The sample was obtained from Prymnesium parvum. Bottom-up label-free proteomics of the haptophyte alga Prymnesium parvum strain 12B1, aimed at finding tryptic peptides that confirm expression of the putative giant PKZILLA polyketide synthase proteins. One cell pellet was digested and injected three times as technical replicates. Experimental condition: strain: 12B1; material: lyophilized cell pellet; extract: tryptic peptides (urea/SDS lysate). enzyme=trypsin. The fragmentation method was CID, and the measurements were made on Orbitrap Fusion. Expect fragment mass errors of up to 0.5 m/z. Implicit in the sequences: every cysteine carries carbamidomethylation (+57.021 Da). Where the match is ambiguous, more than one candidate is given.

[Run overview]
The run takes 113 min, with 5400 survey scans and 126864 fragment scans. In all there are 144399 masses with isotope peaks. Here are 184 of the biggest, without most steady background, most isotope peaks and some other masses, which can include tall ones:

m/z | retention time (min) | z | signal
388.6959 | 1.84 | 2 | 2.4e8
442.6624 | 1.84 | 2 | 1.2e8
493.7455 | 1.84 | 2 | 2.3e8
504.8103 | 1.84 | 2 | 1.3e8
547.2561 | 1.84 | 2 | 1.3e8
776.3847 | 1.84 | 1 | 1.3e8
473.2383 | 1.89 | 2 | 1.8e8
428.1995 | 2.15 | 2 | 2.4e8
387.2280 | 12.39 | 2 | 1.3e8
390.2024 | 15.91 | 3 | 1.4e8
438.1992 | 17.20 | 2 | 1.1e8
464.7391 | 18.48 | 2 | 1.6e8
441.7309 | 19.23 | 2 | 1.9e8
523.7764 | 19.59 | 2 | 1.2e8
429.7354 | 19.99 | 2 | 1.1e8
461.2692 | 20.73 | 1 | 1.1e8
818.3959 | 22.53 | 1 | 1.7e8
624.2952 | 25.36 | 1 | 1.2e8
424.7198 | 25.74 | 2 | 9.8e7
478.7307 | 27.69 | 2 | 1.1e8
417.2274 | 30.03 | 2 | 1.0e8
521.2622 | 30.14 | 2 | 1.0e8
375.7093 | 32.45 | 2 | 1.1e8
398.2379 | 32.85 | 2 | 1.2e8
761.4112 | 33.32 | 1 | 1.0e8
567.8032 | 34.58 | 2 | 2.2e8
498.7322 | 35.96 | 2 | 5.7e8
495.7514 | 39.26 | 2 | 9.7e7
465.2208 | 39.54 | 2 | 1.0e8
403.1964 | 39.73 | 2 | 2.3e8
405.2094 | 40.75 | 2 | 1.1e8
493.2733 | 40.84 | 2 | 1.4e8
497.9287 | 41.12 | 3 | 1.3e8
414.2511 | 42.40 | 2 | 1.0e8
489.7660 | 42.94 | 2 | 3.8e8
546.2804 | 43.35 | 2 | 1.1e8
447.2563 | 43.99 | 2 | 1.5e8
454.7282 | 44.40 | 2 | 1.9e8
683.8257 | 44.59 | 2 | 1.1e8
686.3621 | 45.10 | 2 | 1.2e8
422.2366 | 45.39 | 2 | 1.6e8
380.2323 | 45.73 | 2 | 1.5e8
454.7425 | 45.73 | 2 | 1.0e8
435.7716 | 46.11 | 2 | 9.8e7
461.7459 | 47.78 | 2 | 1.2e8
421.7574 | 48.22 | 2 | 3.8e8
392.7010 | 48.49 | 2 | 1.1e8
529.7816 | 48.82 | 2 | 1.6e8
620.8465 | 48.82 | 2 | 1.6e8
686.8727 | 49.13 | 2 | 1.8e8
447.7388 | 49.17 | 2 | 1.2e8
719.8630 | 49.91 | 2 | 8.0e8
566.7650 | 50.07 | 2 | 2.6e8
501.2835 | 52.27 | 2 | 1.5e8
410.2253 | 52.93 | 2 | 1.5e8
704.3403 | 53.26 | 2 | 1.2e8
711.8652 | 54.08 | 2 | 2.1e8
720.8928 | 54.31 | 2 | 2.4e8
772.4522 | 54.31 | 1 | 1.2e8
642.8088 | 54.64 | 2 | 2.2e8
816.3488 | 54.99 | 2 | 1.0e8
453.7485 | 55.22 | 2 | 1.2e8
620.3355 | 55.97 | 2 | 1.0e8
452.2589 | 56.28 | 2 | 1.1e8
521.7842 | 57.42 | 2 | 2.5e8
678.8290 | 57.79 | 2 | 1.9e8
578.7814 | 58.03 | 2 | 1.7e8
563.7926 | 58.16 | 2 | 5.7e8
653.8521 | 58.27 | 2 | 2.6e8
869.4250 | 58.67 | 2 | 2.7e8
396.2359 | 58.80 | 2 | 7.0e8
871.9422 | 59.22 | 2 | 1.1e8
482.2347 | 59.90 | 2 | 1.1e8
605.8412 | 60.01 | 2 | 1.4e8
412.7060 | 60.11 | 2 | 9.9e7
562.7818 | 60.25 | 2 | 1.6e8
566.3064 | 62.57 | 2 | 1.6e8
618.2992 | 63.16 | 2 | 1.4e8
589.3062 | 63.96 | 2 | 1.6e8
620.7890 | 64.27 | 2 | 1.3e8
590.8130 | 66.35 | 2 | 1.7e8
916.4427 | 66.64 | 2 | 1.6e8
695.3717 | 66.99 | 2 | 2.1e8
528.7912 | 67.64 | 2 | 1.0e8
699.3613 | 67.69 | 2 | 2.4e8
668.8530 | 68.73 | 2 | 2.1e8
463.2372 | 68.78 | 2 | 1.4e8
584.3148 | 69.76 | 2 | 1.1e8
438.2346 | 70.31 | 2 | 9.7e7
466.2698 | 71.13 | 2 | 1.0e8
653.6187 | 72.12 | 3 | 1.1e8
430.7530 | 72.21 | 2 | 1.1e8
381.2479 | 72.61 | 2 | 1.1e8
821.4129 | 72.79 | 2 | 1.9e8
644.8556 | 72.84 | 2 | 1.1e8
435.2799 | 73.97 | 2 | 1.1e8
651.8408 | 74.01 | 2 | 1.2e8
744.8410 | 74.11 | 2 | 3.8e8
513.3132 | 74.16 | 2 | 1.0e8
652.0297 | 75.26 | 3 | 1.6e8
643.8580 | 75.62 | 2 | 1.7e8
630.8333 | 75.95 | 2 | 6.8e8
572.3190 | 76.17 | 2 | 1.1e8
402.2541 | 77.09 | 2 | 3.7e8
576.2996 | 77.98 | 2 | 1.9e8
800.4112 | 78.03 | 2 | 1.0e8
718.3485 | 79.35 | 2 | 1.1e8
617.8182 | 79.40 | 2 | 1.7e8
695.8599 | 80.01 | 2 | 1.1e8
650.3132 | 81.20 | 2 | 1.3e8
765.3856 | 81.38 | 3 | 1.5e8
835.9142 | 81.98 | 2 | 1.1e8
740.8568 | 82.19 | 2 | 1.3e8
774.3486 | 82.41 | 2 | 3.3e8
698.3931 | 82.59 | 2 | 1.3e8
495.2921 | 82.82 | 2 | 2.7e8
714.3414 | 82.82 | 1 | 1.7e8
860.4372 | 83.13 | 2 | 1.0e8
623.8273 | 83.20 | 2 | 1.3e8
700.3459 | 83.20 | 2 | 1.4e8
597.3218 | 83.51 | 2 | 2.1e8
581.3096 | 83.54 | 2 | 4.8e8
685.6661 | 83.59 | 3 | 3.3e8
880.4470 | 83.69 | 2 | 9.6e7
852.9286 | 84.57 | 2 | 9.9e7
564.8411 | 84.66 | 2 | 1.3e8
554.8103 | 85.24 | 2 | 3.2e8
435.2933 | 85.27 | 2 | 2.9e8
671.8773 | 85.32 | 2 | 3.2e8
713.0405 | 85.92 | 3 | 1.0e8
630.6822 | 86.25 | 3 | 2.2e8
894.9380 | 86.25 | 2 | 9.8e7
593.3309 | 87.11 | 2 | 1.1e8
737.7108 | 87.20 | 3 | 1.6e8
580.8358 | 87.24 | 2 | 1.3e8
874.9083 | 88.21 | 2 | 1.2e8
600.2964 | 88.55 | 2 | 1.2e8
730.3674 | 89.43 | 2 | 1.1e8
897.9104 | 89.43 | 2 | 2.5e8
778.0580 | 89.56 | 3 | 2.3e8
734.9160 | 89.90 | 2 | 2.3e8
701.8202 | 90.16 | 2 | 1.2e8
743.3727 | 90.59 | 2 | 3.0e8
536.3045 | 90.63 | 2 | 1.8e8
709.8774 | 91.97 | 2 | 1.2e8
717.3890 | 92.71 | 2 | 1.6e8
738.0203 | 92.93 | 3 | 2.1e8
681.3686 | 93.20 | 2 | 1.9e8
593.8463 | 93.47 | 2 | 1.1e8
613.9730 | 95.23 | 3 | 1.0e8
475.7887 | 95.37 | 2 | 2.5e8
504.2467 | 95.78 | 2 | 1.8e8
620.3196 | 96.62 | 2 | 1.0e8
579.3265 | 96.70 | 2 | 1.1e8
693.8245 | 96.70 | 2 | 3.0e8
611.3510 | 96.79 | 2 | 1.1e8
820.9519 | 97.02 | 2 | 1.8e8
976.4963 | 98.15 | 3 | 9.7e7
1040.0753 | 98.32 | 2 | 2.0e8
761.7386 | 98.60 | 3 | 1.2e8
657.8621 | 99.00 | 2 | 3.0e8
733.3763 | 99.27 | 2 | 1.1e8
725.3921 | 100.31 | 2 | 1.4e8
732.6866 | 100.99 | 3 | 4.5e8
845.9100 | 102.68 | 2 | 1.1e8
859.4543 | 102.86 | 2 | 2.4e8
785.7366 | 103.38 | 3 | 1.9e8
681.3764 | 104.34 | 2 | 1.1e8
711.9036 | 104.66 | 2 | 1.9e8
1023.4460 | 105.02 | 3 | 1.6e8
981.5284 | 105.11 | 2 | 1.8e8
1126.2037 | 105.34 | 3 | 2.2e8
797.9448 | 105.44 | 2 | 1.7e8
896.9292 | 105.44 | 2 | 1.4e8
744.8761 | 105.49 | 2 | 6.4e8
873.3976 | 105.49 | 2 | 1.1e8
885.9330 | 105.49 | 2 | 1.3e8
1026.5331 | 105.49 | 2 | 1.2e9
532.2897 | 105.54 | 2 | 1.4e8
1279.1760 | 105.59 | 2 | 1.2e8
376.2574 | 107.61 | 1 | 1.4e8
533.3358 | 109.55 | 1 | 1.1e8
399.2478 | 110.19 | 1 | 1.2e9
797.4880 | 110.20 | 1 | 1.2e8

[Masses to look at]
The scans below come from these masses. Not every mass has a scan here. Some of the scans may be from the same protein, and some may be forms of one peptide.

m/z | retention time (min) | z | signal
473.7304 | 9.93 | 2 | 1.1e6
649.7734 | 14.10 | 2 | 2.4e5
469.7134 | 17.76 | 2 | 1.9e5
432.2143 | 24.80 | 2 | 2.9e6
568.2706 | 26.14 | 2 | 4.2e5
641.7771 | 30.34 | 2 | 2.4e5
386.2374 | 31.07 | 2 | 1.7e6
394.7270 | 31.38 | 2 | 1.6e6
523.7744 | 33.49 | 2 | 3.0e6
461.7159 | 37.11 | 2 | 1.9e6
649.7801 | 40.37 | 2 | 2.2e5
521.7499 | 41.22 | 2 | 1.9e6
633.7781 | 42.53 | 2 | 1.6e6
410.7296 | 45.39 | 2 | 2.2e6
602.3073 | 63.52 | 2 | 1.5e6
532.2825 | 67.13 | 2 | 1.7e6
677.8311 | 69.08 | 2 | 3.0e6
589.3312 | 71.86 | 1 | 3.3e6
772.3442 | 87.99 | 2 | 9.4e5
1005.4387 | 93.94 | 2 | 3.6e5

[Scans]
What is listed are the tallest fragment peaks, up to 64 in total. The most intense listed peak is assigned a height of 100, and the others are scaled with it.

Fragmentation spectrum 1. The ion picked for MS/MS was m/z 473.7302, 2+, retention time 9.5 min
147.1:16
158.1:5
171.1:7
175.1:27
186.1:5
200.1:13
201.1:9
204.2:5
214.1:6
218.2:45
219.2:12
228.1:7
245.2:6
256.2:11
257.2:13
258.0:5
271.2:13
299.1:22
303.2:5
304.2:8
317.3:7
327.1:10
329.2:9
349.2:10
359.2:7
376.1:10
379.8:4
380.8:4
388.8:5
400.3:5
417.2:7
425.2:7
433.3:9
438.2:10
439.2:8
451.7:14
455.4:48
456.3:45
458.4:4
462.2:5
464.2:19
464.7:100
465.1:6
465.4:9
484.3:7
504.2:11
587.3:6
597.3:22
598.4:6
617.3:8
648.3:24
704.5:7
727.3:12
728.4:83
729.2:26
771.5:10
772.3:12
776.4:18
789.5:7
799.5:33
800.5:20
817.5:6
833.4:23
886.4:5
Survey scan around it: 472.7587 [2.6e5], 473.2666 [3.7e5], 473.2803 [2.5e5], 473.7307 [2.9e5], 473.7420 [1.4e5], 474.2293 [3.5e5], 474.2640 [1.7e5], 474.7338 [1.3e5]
Candidate sequences:
#1 IGGASQEER (confidence 99%)
Source protein: Kinesin motor domain-containing protein (AB1Y20_009661, A0AB34K2N5)
Peak labels: 158.1 y1-NH3, 171.1 b2, 175.1 y1, 200.1 a3, 228.1 b3, 271.2 a4, 299.1 b4, 304.2 y2, 388.8 y7++, 417.2 y8++, 433.3 y3, 464.7 precursor-H2O++, 648.3 y5, 772.3 b8, 776.4 y7, 833.4 y8

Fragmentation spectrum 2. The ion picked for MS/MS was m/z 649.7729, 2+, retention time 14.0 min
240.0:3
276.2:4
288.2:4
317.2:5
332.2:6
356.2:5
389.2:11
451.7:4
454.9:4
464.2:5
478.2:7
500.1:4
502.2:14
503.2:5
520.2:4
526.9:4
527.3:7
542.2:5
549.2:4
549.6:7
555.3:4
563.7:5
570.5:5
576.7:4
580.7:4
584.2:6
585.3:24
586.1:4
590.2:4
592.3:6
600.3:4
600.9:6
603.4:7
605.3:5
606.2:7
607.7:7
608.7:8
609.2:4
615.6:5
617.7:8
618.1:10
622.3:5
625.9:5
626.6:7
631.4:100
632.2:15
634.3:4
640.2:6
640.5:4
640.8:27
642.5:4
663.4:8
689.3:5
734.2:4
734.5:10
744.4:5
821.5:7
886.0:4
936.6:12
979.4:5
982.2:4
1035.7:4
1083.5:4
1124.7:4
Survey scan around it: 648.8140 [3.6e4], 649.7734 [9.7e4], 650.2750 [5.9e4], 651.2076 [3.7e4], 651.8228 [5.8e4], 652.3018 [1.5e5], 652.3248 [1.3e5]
Candidate sequences:
#1 SGAM(ox)DSAAM(ox)QAAR (confidence 99%)
Source protein: Kinesin motor domain-containing protein (AB1Y20_009661, A0AB34K2N5)
Peak labels: 317.2 y3, 332.2 y6++, 478.2 b5, 592.3 y5, 640.8 precursor-H2O++, 663.4 y6, 689.3 b8-H2O, 734.5 y7, 821.5 y8, 936.6 y9, 1083.5 y10

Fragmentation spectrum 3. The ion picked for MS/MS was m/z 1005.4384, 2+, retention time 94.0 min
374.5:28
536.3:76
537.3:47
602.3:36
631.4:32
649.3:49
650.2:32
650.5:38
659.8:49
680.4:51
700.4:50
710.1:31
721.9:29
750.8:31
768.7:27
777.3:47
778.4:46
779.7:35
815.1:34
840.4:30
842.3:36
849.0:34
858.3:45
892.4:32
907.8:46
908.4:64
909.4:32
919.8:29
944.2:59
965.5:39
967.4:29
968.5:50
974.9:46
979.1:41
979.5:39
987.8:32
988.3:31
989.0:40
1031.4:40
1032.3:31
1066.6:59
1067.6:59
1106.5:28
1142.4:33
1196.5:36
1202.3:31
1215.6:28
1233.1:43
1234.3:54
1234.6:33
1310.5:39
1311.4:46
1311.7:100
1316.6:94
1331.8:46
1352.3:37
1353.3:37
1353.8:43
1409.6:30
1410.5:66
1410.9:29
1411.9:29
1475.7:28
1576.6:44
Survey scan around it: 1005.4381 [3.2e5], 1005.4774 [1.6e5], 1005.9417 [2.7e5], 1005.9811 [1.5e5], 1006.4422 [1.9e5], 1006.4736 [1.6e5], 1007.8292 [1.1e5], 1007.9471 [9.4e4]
Candidate sequences:
#1 DAEEGVVDESAMQLTMER (confidence 99%)
Source protein: Kinesin motor domain-containing protein (AB1Y20_009661, A0AB34K2N5)
Peak labels: 536.3 y4, 649.3 y5, 700.4 b7, 777.3 y6, 815.1 b8, 908.4 y7, 909.4 y7 13C, 944.2 b9, 979.5 y8, 1031.4 b10, 1032.3 b10 13C, 1066.6 y9, 1215.6 b12-H2O, 1310.5 y11, 1409.6 y12

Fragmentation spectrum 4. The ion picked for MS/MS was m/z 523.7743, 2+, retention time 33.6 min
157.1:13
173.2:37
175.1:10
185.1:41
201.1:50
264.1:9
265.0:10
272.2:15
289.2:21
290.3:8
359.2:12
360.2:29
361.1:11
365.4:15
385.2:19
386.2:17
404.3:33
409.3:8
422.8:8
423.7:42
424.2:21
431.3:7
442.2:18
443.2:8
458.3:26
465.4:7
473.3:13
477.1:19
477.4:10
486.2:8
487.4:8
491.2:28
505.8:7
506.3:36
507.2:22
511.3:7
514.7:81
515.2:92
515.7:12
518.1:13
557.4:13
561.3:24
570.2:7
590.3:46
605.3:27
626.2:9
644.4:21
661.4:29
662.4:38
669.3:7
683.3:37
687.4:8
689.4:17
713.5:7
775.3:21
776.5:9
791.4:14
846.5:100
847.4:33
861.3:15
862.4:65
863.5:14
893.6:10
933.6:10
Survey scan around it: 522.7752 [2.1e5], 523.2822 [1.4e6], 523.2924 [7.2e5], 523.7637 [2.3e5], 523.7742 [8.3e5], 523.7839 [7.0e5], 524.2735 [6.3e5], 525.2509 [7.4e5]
Candidate sequences:
#1 SIAGLQGDSAK (confidence 65%)
#2 none of these (confidence 35%)
Source protein: Kinesin motor domain-containing protein (AB1Y20_009661, A0AB34K2N5), if the peptide is right
Peak labels: 173.2 a2, 201.1 b2, 272.2 b3, 423.7 y9++, 442.2 b5, 477.1 y5, 514.7 precursor-H2O++, 570.2 b6, 605.3 y6, 775.3 y8, 776.5 y8 13C, 846.5 y9, 847.4 y9 13C

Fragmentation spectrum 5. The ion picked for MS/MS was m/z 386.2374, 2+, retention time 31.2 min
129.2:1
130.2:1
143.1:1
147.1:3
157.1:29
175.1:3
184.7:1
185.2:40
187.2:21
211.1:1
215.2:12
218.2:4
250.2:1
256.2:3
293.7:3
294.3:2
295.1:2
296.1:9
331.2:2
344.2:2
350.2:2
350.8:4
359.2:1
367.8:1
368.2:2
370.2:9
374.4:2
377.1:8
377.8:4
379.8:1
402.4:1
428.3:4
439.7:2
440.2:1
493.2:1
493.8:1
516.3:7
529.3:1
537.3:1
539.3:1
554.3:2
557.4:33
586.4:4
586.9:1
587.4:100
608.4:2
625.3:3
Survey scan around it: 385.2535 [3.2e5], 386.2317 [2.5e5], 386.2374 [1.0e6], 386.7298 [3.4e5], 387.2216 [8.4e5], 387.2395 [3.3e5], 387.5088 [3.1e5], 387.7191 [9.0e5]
Candidate sequences:
#1 ALANALAK (confidence 99%)
Source protein: Kinesin motor domain-containing protein (AB1Y20_009661, A0AB34K2N5)
Peak labels: 147.1 y1, 157.1 a2, 185.2 b2, 218.2 y2, 256.2 b3, 294.3 y6++, 350.8 y7++, 370.2 b4, 516.3 y5, 554.3 b6, 587.4 y6, 625.3 b7

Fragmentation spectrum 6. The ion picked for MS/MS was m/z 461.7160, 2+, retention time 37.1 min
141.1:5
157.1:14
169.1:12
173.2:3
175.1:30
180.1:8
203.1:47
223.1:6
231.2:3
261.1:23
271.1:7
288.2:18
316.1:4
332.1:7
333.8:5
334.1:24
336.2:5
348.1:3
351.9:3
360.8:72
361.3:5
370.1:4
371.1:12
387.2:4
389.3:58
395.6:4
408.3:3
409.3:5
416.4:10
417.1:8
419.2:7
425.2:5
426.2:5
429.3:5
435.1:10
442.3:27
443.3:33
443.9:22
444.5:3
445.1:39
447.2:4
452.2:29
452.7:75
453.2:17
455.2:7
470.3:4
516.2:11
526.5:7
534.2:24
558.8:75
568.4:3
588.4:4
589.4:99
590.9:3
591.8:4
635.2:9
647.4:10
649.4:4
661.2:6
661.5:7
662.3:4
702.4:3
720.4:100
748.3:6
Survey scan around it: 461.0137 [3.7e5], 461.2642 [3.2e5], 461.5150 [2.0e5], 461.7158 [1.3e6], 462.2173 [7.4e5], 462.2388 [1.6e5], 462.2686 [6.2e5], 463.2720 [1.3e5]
Candidate sequences:
#1 SDMEATLR (confidence 98%)
Source protein: Kinesin motor domain-containing protein (AB1Y20_009661, A0AB34K2N5)
Peak labels: 157.1 y1-H2O, 175.1 y1 or a2, 203.1 b2, 288.2 y2, 316.1 b3-H2O, 334.1 b3, 360.8 y6++, 389.3 y3, 435.1 a4, 442.3 y4-H2O, 443.3 y4-NH3, 452.7 precursor-H2O++, 516.2 b5-H2O, 534.2 b5, 589.4 y5, 635.2 b6, 702.4 y6-H2O, 720.4 y6, 748.3 b7

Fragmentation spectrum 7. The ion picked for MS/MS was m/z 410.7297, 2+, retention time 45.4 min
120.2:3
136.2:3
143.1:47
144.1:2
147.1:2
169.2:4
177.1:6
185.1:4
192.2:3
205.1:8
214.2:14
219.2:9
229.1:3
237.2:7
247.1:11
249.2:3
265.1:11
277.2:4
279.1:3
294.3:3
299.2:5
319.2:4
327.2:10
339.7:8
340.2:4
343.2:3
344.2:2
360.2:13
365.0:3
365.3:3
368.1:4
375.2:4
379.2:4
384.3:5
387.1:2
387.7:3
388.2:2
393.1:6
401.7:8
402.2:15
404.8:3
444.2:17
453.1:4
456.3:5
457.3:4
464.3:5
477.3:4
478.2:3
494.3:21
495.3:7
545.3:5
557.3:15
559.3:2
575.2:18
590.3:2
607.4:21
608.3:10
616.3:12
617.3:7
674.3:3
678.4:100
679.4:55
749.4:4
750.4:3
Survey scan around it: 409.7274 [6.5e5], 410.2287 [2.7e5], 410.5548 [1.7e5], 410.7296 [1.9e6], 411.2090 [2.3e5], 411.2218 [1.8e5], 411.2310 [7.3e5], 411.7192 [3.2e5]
Candidate sequences:
#1 AAAIEAFK (confidence 99%)
Source protein: Kinesin motor domain-containing protein (AB1Y20_009661, A0AB34K2N5)
Peak labels: 120.2 immonium F, 143.1 b2, 147.1 y1, 214.2 b3, 277.2 y2-NH3, 294.3 y2, 299.2 a4, 327.2 b4, 365.3 y3, 456.3 b5, 494.3 y4, 495.3 y4 13C, 590.3 y5-NH3, 607.4 y5, 608.3 y5 13C, 674.3 b7, 678.4 y6, 679.4 y6 13C, 749.4 y7

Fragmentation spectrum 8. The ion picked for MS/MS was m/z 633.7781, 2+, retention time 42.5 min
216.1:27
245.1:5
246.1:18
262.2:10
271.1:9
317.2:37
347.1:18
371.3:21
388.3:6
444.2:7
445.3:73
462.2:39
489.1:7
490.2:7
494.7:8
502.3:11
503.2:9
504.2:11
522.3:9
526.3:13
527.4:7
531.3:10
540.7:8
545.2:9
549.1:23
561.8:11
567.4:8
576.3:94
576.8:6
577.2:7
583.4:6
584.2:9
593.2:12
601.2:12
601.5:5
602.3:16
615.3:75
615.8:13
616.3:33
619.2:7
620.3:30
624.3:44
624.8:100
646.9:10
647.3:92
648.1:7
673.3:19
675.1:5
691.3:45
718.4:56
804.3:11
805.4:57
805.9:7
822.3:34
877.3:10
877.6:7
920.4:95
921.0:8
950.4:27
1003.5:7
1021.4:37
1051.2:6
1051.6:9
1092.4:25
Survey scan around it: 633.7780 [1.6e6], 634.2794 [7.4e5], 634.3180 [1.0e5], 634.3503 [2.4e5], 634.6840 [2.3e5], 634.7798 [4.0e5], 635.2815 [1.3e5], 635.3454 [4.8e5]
Candidate sequences:
#1 SGAMDSAAMQAAR (confidence 99%)
Source protein: Kinesin motor domain-containing protein (AB1Y20_009661, A0AB34K2N5)
Peak labels: 216.1 b3, 246.1 y2, 317.2 y3, 347.1 b4, 444.2 b5-H2O, 445.3 y4, 462.2 b5, 526.3 y10++, 531.3 b6-H2O, 549.1 b6, 561.8 y11++, 576.3 y5, 602.3 b7-H2O, 620.3 b7, 624.8 precursor-H2O++, 647.3 y6, 673.3 b8-H2O, 691.3 b8, 718.4 y7, 804.3 b9-H2O, 805.4 y8, 822.3 b9, 920.4 y9, 950.4 b10, 1021.4 b11, 1092.4 b12

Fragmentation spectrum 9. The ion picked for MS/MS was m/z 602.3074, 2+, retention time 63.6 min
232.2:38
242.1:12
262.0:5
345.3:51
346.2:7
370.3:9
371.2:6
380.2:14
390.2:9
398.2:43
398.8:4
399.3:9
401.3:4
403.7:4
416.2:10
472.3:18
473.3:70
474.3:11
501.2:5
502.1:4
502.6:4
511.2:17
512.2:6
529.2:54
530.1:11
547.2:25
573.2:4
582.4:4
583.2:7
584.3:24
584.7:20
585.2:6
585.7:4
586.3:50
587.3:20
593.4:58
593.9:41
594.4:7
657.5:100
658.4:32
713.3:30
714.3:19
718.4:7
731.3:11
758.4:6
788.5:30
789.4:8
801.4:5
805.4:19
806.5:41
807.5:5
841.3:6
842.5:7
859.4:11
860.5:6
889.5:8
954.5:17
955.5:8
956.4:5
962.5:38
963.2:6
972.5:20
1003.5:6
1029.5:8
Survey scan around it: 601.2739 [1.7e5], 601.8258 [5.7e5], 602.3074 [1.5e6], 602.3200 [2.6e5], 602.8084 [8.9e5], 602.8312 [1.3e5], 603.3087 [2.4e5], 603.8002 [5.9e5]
Candidate sequences:
#1 EANTMALQLGR (confidence 99%)
Source protein: Kinesin motor domain-containing protein (AB1Y20_009661, A0AB34K2N5)
Peak labels: 232.2 y2, 345.3 y3, 398.2 b4-H2O, 416.2 b4, 473.3 y4, 474.3 y4 13C, 529.2 b5-H2O, 530.1 b5-H2O 13C, 547.2 b5, 586.3 y5, 587.3 y5 13C, 593.4 precursor-H2O++, 657.5 y6, 658.4 y6 13C, 713.3 b7-H2O, 731.3 b7, 788.5 y7, 789.4 y7 13C, 841.3 b8-H2O, 842.5 b8-NH3, 859.4 b8, 860.5 b8 13C, 889.5 y8, 954.5 b9-H2O, 972.5 b9, 1003.5 y9, 1029.5 b10

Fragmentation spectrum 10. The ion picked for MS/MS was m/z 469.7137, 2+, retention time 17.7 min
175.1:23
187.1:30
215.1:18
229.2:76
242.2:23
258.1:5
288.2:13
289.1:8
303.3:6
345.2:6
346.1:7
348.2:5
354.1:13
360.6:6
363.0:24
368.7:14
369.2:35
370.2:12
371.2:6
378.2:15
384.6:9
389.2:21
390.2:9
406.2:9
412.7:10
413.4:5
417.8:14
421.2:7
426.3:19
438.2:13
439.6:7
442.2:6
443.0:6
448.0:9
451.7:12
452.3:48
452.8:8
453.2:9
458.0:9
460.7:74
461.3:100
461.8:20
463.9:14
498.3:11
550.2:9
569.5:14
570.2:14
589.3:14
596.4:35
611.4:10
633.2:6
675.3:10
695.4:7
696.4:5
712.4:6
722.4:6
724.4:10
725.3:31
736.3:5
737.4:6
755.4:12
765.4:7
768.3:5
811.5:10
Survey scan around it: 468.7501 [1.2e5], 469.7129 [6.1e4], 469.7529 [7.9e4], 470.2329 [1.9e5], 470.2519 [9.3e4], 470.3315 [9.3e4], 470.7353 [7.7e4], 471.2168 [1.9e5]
Against scan 6, the neutral mass is about 16.00 Da heavier. The peaks in common include scan 6's y2, y3 and y5. Moved by the same mass, divided by the ion's charge: that scan's b5 to 550.2, y6++ to 368.7.
Candidate sequences:
#1 SDM(ox)EATLR (confidence 99%)
Source protein: Kinesin motor domain-containing protein (AB1Y20_009661, A0AB34K2N5)
Peak labels: 175.1 y1, 288.2 y2, 368.7 y6++, 389.2 y3, 426.3 y7++, 442.2 y4-H2O, 460.7 precursor-H2O++, 550.2 b5, 589.3 y5, 633.2 b6-H2O

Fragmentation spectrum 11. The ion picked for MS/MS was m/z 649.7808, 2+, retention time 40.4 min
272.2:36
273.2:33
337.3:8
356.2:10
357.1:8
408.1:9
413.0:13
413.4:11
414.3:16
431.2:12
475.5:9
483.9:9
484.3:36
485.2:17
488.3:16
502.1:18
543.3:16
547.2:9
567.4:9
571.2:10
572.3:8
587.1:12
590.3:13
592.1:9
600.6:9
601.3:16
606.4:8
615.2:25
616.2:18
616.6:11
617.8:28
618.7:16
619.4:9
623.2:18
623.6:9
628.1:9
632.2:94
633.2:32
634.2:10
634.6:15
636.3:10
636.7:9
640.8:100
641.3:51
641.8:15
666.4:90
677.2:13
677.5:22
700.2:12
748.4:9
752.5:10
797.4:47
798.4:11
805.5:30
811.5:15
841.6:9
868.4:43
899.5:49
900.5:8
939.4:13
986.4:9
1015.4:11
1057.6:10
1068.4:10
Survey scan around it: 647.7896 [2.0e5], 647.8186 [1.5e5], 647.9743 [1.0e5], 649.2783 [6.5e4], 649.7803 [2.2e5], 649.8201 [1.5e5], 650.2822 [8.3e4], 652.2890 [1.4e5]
Candidate sequences:
#1 ETEAAMGDM(ox)LSK (confidence 99%)
Source protein: Kinesin motor domain-containing protein (AB1Y20_009661, A0AB34K2N5)
Peak labels: 431.2 b4, 484.3 b5-H2O, 502.1 b5, 615.2 b6-H2O, 640.8 precursor-H2O++, 666.4 y6, 797.4 y7, 798.4 y7 13C, 805.5 b8, 868.4 y8, 939.4 y9, 1068.4 y10

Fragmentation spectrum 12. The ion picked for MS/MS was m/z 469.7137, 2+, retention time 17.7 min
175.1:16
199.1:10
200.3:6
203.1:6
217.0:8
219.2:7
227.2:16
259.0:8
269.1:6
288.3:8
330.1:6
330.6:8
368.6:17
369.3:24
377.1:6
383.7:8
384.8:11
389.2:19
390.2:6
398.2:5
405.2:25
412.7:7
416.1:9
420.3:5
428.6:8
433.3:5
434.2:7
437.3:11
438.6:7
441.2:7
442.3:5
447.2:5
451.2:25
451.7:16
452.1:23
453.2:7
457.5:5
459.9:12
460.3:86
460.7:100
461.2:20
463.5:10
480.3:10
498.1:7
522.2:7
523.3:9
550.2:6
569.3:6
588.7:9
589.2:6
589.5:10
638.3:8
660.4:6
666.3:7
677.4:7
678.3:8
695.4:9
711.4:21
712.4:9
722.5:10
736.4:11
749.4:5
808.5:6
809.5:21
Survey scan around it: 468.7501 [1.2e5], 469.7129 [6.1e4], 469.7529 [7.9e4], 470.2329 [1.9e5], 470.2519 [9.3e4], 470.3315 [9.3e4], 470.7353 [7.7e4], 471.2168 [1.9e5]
The same precursor as scan 10 and at about the same time. The peaks in common include scan 10's b5, y2, y3 and y6++.
Candidate sequences:
#1 SDM(ox)EATLR (confidence 99%)
Source protein: Kinesin motor domain-containing protein (AB1Y20_009661, A0AB34K2N5)
Peak labels: 175.1 y1 or a2, 203.1 b2, 288.3 y2, 368.6 y6++, 389.2 y3, 390.2 y3 13C, 460.3 y4, 460.7 precursor-H2O++, 550.2 b5, 736.4 y6

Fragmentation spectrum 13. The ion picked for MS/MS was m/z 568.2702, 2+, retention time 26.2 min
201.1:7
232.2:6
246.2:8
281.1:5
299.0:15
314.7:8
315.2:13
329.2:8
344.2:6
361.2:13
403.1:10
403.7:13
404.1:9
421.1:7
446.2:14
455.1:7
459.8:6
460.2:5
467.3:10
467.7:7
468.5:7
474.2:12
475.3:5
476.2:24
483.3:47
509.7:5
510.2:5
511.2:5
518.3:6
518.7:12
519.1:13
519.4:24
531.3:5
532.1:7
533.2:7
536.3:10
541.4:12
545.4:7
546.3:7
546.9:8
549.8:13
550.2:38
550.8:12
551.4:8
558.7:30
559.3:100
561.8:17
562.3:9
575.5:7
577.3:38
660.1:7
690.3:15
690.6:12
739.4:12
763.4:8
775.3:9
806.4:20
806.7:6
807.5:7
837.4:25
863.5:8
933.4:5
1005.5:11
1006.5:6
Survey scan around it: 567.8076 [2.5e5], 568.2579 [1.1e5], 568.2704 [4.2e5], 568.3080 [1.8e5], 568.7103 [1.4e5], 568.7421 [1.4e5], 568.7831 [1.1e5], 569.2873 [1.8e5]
Candidate sequences:
#1 VAQM(ox)ITDEGR (confidence 99%)
Source protein: Kinesin motor domain-containing protein (AB1Y20_009661, A0AB34K2N5)
Peak labels: 232.2 y2, 281.1 b3-H2O, 299.0 b3, 344.2 y3-NH3, 361.2 y3, 446.2 b4, 476.2 y4, 483.3 y8++, 519.1 y9++, 541.4 b5-H2O, 577.3 y5, 690.3 y6, 775.3 b7, 837.4 y7

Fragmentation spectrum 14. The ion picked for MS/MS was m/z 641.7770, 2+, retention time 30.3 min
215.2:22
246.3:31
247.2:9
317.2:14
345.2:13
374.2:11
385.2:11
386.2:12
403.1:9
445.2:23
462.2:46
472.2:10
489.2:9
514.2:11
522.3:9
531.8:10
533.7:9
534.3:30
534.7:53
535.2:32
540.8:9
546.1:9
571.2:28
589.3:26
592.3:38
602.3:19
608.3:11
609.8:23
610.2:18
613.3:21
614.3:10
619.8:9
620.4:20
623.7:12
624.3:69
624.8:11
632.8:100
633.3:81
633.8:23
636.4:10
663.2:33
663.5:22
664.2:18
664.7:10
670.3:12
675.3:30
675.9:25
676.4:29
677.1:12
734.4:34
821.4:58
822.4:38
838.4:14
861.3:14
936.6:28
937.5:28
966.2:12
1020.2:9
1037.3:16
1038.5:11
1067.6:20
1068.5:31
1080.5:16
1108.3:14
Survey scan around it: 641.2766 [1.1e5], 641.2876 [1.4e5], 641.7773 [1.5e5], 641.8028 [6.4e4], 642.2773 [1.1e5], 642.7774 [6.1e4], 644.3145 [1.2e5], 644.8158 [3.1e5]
Compared with scan 2, the neutral mass is about 15.99 Da lighter. The peaks in common include that scan's y3, y5, y6, y7 and y8. Shifted by that mass: scan 2's b5 to 462.2, y10 to 1067.6.
Candidate sequences:
#1 SGAMDSAAM(ox)QAAR (confidence 99%)
Source protein: Kinesin motor domain-containing protein (AB1Y20_009661, A0AB34K2N5)
Peak labels: 246.3 y2, 317.2 y3, 445.2 y4, 462.2 b5, 534.3 y10++, 592.3 y5, 602.3 b7-H2O, 620.4 b7, 632.8 precursor-H2O++, 663.2 y6, 734.4 y7, 821.4 y8, 822.4 y8 13C, 838.4 b9, 1067.6 y10

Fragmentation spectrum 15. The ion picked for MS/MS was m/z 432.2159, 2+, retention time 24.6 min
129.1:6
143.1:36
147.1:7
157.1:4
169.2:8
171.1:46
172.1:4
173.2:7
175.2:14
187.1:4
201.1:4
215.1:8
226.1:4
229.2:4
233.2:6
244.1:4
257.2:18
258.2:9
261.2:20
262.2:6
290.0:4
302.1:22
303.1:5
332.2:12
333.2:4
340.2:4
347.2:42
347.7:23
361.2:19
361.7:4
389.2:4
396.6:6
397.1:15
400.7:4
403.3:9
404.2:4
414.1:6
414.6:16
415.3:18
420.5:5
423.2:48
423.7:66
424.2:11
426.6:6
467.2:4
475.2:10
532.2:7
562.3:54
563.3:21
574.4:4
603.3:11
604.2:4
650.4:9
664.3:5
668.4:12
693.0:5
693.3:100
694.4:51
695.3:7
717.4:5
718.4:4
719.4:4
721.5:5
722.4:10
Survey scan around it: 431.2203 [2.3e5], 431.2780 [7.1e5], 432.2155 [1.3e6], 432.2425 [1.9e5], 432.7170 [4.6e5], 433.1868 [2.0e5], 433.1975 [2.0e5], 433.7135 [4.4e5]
Candidate sequences:
#1 GLMETANK (confidence 99%)
Source protein: Kinesin motor domain-containing protein (AB1Y20_009661, A0AB34K2N5)
Peak labels: 129.1 y1-H2O, 143.1 a2, 147.1 y1, 171.1 b2, 244.1 y2-NH3, 261.2 y2, 302.1 b3, 332.2 y3, 347.2 y6++, 403.3 a4, 415.3 y4-H2O, 423.7 precursor-H2O++, 532.2 b5, 562.3 y5, 563.3 y5 13C, 603.3 b6, 604.2 b6 13C, 693.3 y6, 694.4 y6 13C, 717.4 b7

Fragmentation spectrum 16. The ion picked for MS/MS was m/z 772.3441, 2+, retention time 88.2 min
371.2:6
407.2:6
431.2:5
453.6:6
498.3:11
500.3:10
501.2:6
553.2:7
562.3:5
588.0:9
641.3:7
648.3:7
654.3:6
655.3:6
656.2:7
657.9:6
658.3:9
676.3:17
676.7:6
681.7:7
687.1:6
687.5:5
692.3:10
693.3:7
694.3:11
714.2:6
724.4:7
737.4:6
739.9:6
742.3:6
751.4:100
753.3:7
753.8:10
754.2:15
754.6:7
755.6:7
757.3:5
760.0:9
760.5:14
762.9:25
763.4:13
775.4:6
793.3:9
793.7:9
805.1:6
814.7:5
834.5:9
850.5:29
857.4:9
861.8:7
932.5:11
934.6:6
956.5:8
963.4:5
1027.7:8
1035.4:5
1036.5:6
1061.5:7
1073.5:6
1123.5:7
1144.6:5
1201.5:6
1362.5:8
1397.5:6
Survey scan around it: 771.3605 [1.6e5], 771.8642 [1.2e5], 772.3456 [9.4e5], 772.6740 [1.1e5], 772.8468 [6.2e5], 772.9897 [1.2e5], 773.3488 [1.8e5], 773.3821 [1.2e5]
Candidate sequences:
#1 SFDASWVPCM(ox)ISK (confidence 99%)
Source protein: Kinesin motor domain-containing protein (AB1Y20_009661, A0AB34K2N5)
Peak labels: 562.3 y9++, 654.3 y5, 655.3 y11++, 676.3 b6-H2O, 694.3 b6, 751.4 y6, 763.4 precursor-H2O++, 775.4 b7-H2O, 793.3 b7, 850.5 y7, 1036.5 y8, 1123.5 y9, 1397.5 b12

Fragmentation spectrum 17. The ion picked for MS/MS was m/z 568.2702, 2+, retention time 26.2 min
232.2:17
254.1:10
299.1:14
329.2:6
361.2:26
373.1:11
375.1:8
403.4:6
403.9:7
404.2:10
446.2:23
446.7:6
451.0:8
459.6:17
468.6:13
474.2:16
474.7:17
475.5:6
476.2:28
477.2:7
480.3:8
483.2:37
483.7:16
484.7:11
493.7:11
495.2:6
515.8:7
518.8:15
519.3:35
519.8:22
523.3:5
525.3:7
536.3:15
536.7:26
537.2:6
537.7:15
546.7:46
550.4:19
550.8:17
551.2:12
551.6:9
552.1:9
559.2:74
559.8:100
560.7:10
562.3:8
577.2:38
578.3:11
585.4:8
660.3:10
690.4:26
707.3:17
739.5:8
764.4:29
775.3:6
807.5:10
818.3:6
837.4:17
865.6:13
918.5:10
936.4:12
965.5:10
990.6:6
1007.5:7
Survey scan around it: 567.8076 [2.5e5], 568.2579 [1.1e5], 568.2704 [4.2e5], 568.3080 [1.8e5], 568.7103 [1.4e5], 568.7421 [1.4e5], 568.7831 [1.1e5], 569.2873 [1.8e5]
Same precursor as scan 13 and at about the same time. Recurring here: scan 13's y2, y3, y4, y5, y6, y7, y8++ and y9++.
Candidate sequences:
#1 VAQM(ox)ITDEGR (confidence 99%)
Source protein: Kinesin motor domain-containing protein (AB1Y20_009661, A0AB34K2N5)
Peak labels: 232.2 y2, 299.1 b3, 361.2 y3, 446.2 b4, 476.2 y4, 477.2 y4 13C, 483.2 y8++, 518.8 y9++, 577.2 y5, 578.3 y5 13C, 660.3 b6, 690.4 y6, 775.3 b7, 837.4 y7, 965.5 y8

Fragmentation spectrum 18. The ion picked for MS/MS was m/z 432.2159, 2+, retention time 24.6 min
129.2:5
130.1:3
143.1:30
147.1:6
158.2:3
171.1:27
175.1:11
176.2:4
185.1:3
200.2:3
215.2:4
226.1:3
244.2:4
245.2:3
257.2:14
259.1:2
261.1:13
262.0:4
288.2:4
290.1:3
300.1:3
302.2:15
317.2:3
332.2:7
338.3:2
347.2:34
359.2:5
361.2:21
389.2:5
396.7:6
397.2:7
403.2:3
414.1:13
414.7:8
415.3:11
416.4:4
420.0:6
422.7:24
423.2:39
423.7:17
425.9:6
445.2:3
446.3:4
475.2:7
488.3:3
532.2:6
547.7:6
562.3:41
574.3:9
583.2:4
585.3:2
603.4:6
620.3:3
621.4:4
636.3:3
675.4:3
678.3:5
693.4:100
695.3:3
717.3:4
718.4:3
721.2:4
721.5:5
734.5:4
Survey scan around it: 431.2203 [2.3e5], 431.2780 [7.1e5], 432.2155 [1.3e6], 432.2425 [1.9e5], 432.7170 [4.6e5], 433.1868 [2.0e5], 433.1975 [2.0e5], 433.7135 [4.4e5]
Same precursor as scan 15 and at about the same time. The peaks in common include that scan's b6, b7, y1, y2, y3, y5, y6 and y6++.
Candidate sequences:
#1 GLMETANK (confidence 95%)
Source protein: Kinesin motor domain-containing protein (AB1Y20_009661, A0AB34K2N5)
Peak labels: 143.1 a2, 147.1 y1, 171.1 b2, 244.2 y2-NH3, 261.1 y2, 302.2 b3, 332.2 y3, 347.2 y6++, 423.2 precursor-H2O++, 532.2 b5, 562.3 y5, 585.3 b6-H2O, 603.4 b6, 675.4 y6-H2O, 693.4 y6, 717.3 b7, 718.4 b7 13C

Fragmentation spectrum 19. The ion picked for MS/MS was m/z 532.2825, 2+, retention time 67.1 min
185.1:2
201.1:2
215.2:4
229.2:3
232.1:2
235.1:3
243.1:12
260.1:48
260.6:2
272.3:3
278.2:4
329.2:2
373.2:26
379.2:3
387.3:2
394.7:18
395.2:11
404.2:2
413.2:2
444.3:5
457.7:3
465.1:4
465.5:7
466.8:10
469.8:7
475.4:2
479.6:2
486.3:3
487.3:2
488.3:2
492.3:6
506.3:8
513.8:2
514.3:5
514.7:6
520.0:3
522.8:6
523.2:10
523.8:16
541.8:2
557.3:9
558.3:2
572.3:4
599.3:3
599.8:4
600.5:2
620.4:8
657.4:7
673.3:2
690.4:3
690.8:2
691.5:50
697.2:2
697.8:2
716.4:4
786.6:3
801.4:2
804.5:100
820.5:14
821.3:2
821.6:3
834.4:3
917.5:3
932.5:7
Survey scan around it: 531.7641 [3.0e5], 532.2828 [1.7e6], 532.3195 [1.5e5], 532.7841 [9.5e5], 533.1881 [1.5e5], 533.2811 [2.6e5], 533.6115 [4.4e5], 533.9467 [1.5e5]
Candidate sequences:
#1 MQIAQTLMK (confidence 99%)
Source protein: Kinesin motor domain-containing protein (AB1Y20_009661, A0AB34K2N5)
Peak labels: 232.1 a2, 243.1 b2-NH3, 260.1 b2, 278.2 y2, 373.2 b3, 444.3 b4, 466.8 y8++, 492.3 y4, 523.2 precursor-H2O++, 572.3 b5, 620.4 y5, 691.5 y6, 804.5 y7, 917.5 b8, 932.5 y8

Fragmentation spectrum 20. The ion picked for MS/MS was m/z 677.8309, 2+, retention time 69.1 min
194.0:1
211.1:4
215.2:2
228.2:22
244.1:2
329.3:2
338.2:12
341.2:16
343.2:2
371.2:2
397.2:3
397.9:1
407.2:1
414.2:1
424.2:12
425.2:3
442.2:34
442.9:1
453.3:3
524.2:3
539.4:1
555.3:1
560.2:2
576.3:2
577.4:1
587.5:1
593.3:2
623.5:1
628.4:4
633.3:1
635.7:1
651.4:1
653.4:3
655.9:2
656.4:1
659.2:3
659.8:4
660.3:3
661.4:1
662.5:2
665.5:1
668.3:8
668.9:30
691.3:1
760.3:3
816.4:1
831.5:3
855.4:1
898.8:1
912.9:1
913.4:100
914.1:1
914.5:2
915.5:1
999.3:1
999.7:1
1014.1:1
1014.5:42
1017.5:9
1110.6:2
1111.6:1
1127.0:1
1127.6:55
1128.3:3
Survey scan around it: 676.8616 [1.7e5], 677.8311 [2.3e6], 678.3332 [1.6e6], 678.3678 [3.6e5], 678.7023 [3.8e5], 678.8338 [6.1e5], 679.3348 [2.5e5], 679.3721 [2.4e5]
Candidate sequences:
#1 VQLTPYEADYR (confidence 99%)
Source protein: Kinesin motor domain-containing protein (AB1Y20_009661, A0AB34K2N5)
Peak labels: 211.1 b2-NH3, 228.2 b2, 338.2 y2, 341.2 b3, 424.2 b4-H2O, 442.2 b4, 453.3 y3, 524.2 y4, 628.4 y10++, 653.4 y5, 668.9 precursor-H2O++, 831.5 b7, 913.4 y7, 1014.5 y8, 1017.5 b9, 1127.6 y9

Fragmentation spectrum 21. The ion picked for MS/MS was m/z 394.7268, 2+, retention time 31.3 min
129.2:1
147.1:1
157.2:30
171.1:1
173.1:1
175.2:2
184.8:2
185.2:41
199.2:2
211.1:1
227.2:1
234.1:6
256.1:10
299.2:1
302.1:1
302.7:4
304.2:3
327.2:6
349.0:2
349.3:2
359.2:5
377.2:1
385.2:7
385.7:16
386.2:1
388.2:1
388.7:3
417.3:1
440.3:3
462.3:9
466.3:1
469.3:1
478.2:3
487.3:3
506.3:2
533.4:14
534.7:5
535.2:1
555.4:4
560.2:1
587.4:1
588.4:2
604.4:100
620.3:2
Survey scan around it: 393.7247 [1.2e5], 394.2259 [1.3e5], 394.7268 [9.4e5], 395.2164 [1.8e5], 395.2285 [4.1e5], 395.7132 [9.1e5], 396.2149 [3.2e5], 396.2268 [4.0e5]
Candidate sequences:
#1 ALAALDSK (confidence 99%)
Source protein: Kinesin motor domain-containing protein (AB1Y20_009661, A0AB34K2N5)
Peak labels: 157.2 a2, 185.2 b2, 234.1 y2, 256.1 b3, 302.7 y6++, 327.2 b4, 359.2 y7++, 385.7 precursor-H2O++, 440.3 b5, 462.3 y4, 533.4 y5, 555.4 b6, 604.4 y6

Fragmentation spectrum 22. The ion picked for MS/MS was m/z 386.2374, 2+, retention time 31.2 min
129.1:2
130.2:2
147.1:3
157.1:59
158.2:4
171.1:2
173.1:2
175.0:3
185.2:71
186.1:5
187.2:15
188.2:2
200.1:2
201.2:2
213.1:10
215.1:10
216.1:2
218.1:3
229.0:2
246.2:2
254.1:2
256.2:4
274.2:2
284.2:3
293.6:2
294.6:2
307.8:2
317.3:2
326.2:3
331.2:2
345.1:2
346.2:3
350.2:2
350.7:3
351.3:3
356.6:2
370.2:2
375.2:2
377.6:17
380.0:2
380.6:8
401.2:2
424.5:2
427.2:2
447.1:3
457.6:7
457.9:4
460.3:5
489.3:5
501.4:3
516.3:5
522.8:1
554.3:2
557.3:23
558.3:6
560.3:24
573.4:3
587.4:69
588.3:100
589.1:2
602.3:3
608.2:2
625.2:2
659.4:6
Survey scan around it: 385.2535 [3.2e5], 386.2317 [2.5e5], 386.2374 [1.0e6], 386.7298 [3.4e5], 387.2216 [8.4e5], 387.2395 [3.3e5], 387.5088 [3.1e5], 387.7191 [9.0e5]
Same precursor as scan 5 and at about the same time. Shared peaks include that scan's b2, b3, b4, y1, y2, y5 and y6.
Candidate sequences:
#1 ALANALAK (confidence 99%)
Source protein: Kinesin motor domain-containing protein (AB1Y20_009661, A0AB34K2N5)
Peak labels: 129.1 y1-H2O, 147.1 y1, 157.1 a2, 185.2 b2, 218.1 y2, 256.2 b3, 370.2 b4, 377.6 precursor-H2O++, 516.3 y5, 587.4 y6

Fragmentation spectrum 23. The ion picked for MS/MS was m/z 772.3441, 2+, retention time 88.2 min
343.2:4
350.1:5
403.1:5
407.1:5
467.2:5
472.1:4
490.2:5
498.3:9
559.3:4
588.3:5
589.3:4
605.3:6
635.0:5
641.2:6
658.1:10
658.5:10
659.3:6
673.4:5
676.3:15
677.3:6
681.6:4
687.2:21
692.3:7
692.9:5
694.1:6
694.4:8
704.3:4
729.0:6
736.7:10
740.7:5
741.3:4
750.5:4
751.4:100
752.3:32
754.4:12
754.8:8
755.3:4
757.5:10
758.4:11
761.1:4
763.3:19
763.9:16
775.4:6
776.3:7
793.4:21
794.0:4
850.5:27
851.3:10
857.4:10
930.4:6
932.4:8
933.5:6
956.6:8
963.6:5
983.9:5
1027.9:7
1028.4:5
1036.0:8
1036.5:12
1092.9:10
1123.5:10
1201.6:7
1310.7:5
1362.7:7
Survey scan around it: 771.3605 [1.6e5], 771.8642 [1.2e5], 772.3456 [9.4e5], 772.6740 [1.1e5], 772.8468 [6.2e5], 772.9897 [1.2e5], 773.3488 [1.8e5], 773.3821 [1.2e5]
The same precursor as scan 16 and at about the same time. Recurring here: that scan's b6, b7, y6, y7, y8 and y9.
Candidate sequences:
#1 SFDASWVPCM(ox)ISK (confidence 99%)
Source protein: Kinesin motor domain-containing protein (AB1Y20_009661, A0AB34K2N5)
Peak labels: 350.1 b3, 403.1 b4-H2O, 490.2 b5-H2O, 676.3 b6-H2O, 677.3 b6-H2O 13C, 694.4 b6, 729.0 y12++, 751.4 y6, 752.3 y6 13C, 763.3 precursor-H2O++, 775.4 b7-H2O, 793.4 b7, 850.5 y7, 851.3 y7 13C, 1036.5 y8, 1123.5 y9, 1310.7 b11

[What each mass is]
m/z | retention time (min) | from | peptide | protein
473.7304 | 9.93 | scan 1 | IGGASQEER | Kinesin motor domain-containing protein (A0AB34K2N5)
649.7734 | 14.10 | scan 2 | SGAM(ox)DSAAM(ox)QAAR | Kinesin motor domain-containing protein (A0AB34K2N5)
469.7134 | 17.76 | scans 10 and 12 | SDM(ox)EATLR | Kinesin motor domain-containing protein (A0AB34K2N5)
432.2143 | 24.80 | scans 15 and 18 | GLMETANK | Kinesin motor domain-containing protein (A0AB34K2N5)
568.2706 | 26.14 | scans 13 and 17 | VAQM(ox)ITDEGR | Kinesin motor domain-containing protein (A0AB34K2N5)
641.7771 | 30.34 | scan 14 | SGAMDSAAM(ox)QAAR | Kinesin motor domain-containing protein (A0AB34K2N5)
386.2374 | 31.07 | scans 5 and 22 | ALANALAK | Kinesin motor domain-containing protein (A0AB34K2N5)
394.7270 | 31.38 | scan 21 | ALAALDSK | Kinesin motor domain-containing protein (A0AB34K2N5)
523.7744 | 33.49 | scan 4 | SIAGLQGDSAK (uncertain) | Kinesin motor domain-containing protein (A0AB34K2N5), if the peptide is right
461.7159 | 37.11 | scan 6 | SDMEATLR | Kinesin motor domain-containing protein (A0AB34K2N5)
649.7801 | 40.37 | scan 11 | ETEAAMGDM(ox)LSK | Kinesin motor domain-containing protein (A0AB34K2N5)
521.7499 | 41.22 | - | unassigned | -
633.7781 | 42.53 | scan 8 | SGAMDSAAMQAAR | Kinesin motor domain-containing protein (A0AB34K2N5)
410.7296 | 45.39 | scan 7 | AAAIEAFK | Kinesin motor domain-containing protein (A0AB34K2N5)
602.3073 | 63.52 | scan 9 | EANTMALQLGR | Kinesin motor domain-containing protein (A0AB34K2N5)
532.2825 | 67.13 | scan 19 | MQIAQTLMK | Kinesin motor domain-containing protein (A0AB34K2N5)
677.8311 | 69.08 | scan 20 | VQLTPYEADYR | Kinesin motor domain-containing protein (A0AB34K2N5)
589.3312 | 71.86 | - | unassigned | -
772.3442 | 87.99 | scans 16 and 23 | SFDASWVPCM(ox)ISK | Kinesin motor domain-containing protein (A0AB34K2N5)
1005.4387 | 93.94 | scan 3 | DAEEGVVDESAMQLTMER | Kinesin motor domain-containing protein (A0AB34K2N5)

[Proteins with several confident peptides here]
- Scans 1, 2, 3, 5, 6, 7, 8, 9, 10, 11, 12, 13, 14, 15, 16, 17, 18, 19, 20, 21, 22 and 23: 14 peptides of Kinesin motor domain-containing protein (AB1Y20_009661, A0AB34K2N5). These scans cover residues 264-273, 487-494, 514-521, 560-567, 622-633, 668-685, 690-698, 713-725, 728-736, 975-982, 1012-1022, 1155-1165, 1193-1200 and 1353-1365 of its 1630 residues. Scan 4 may belong here too.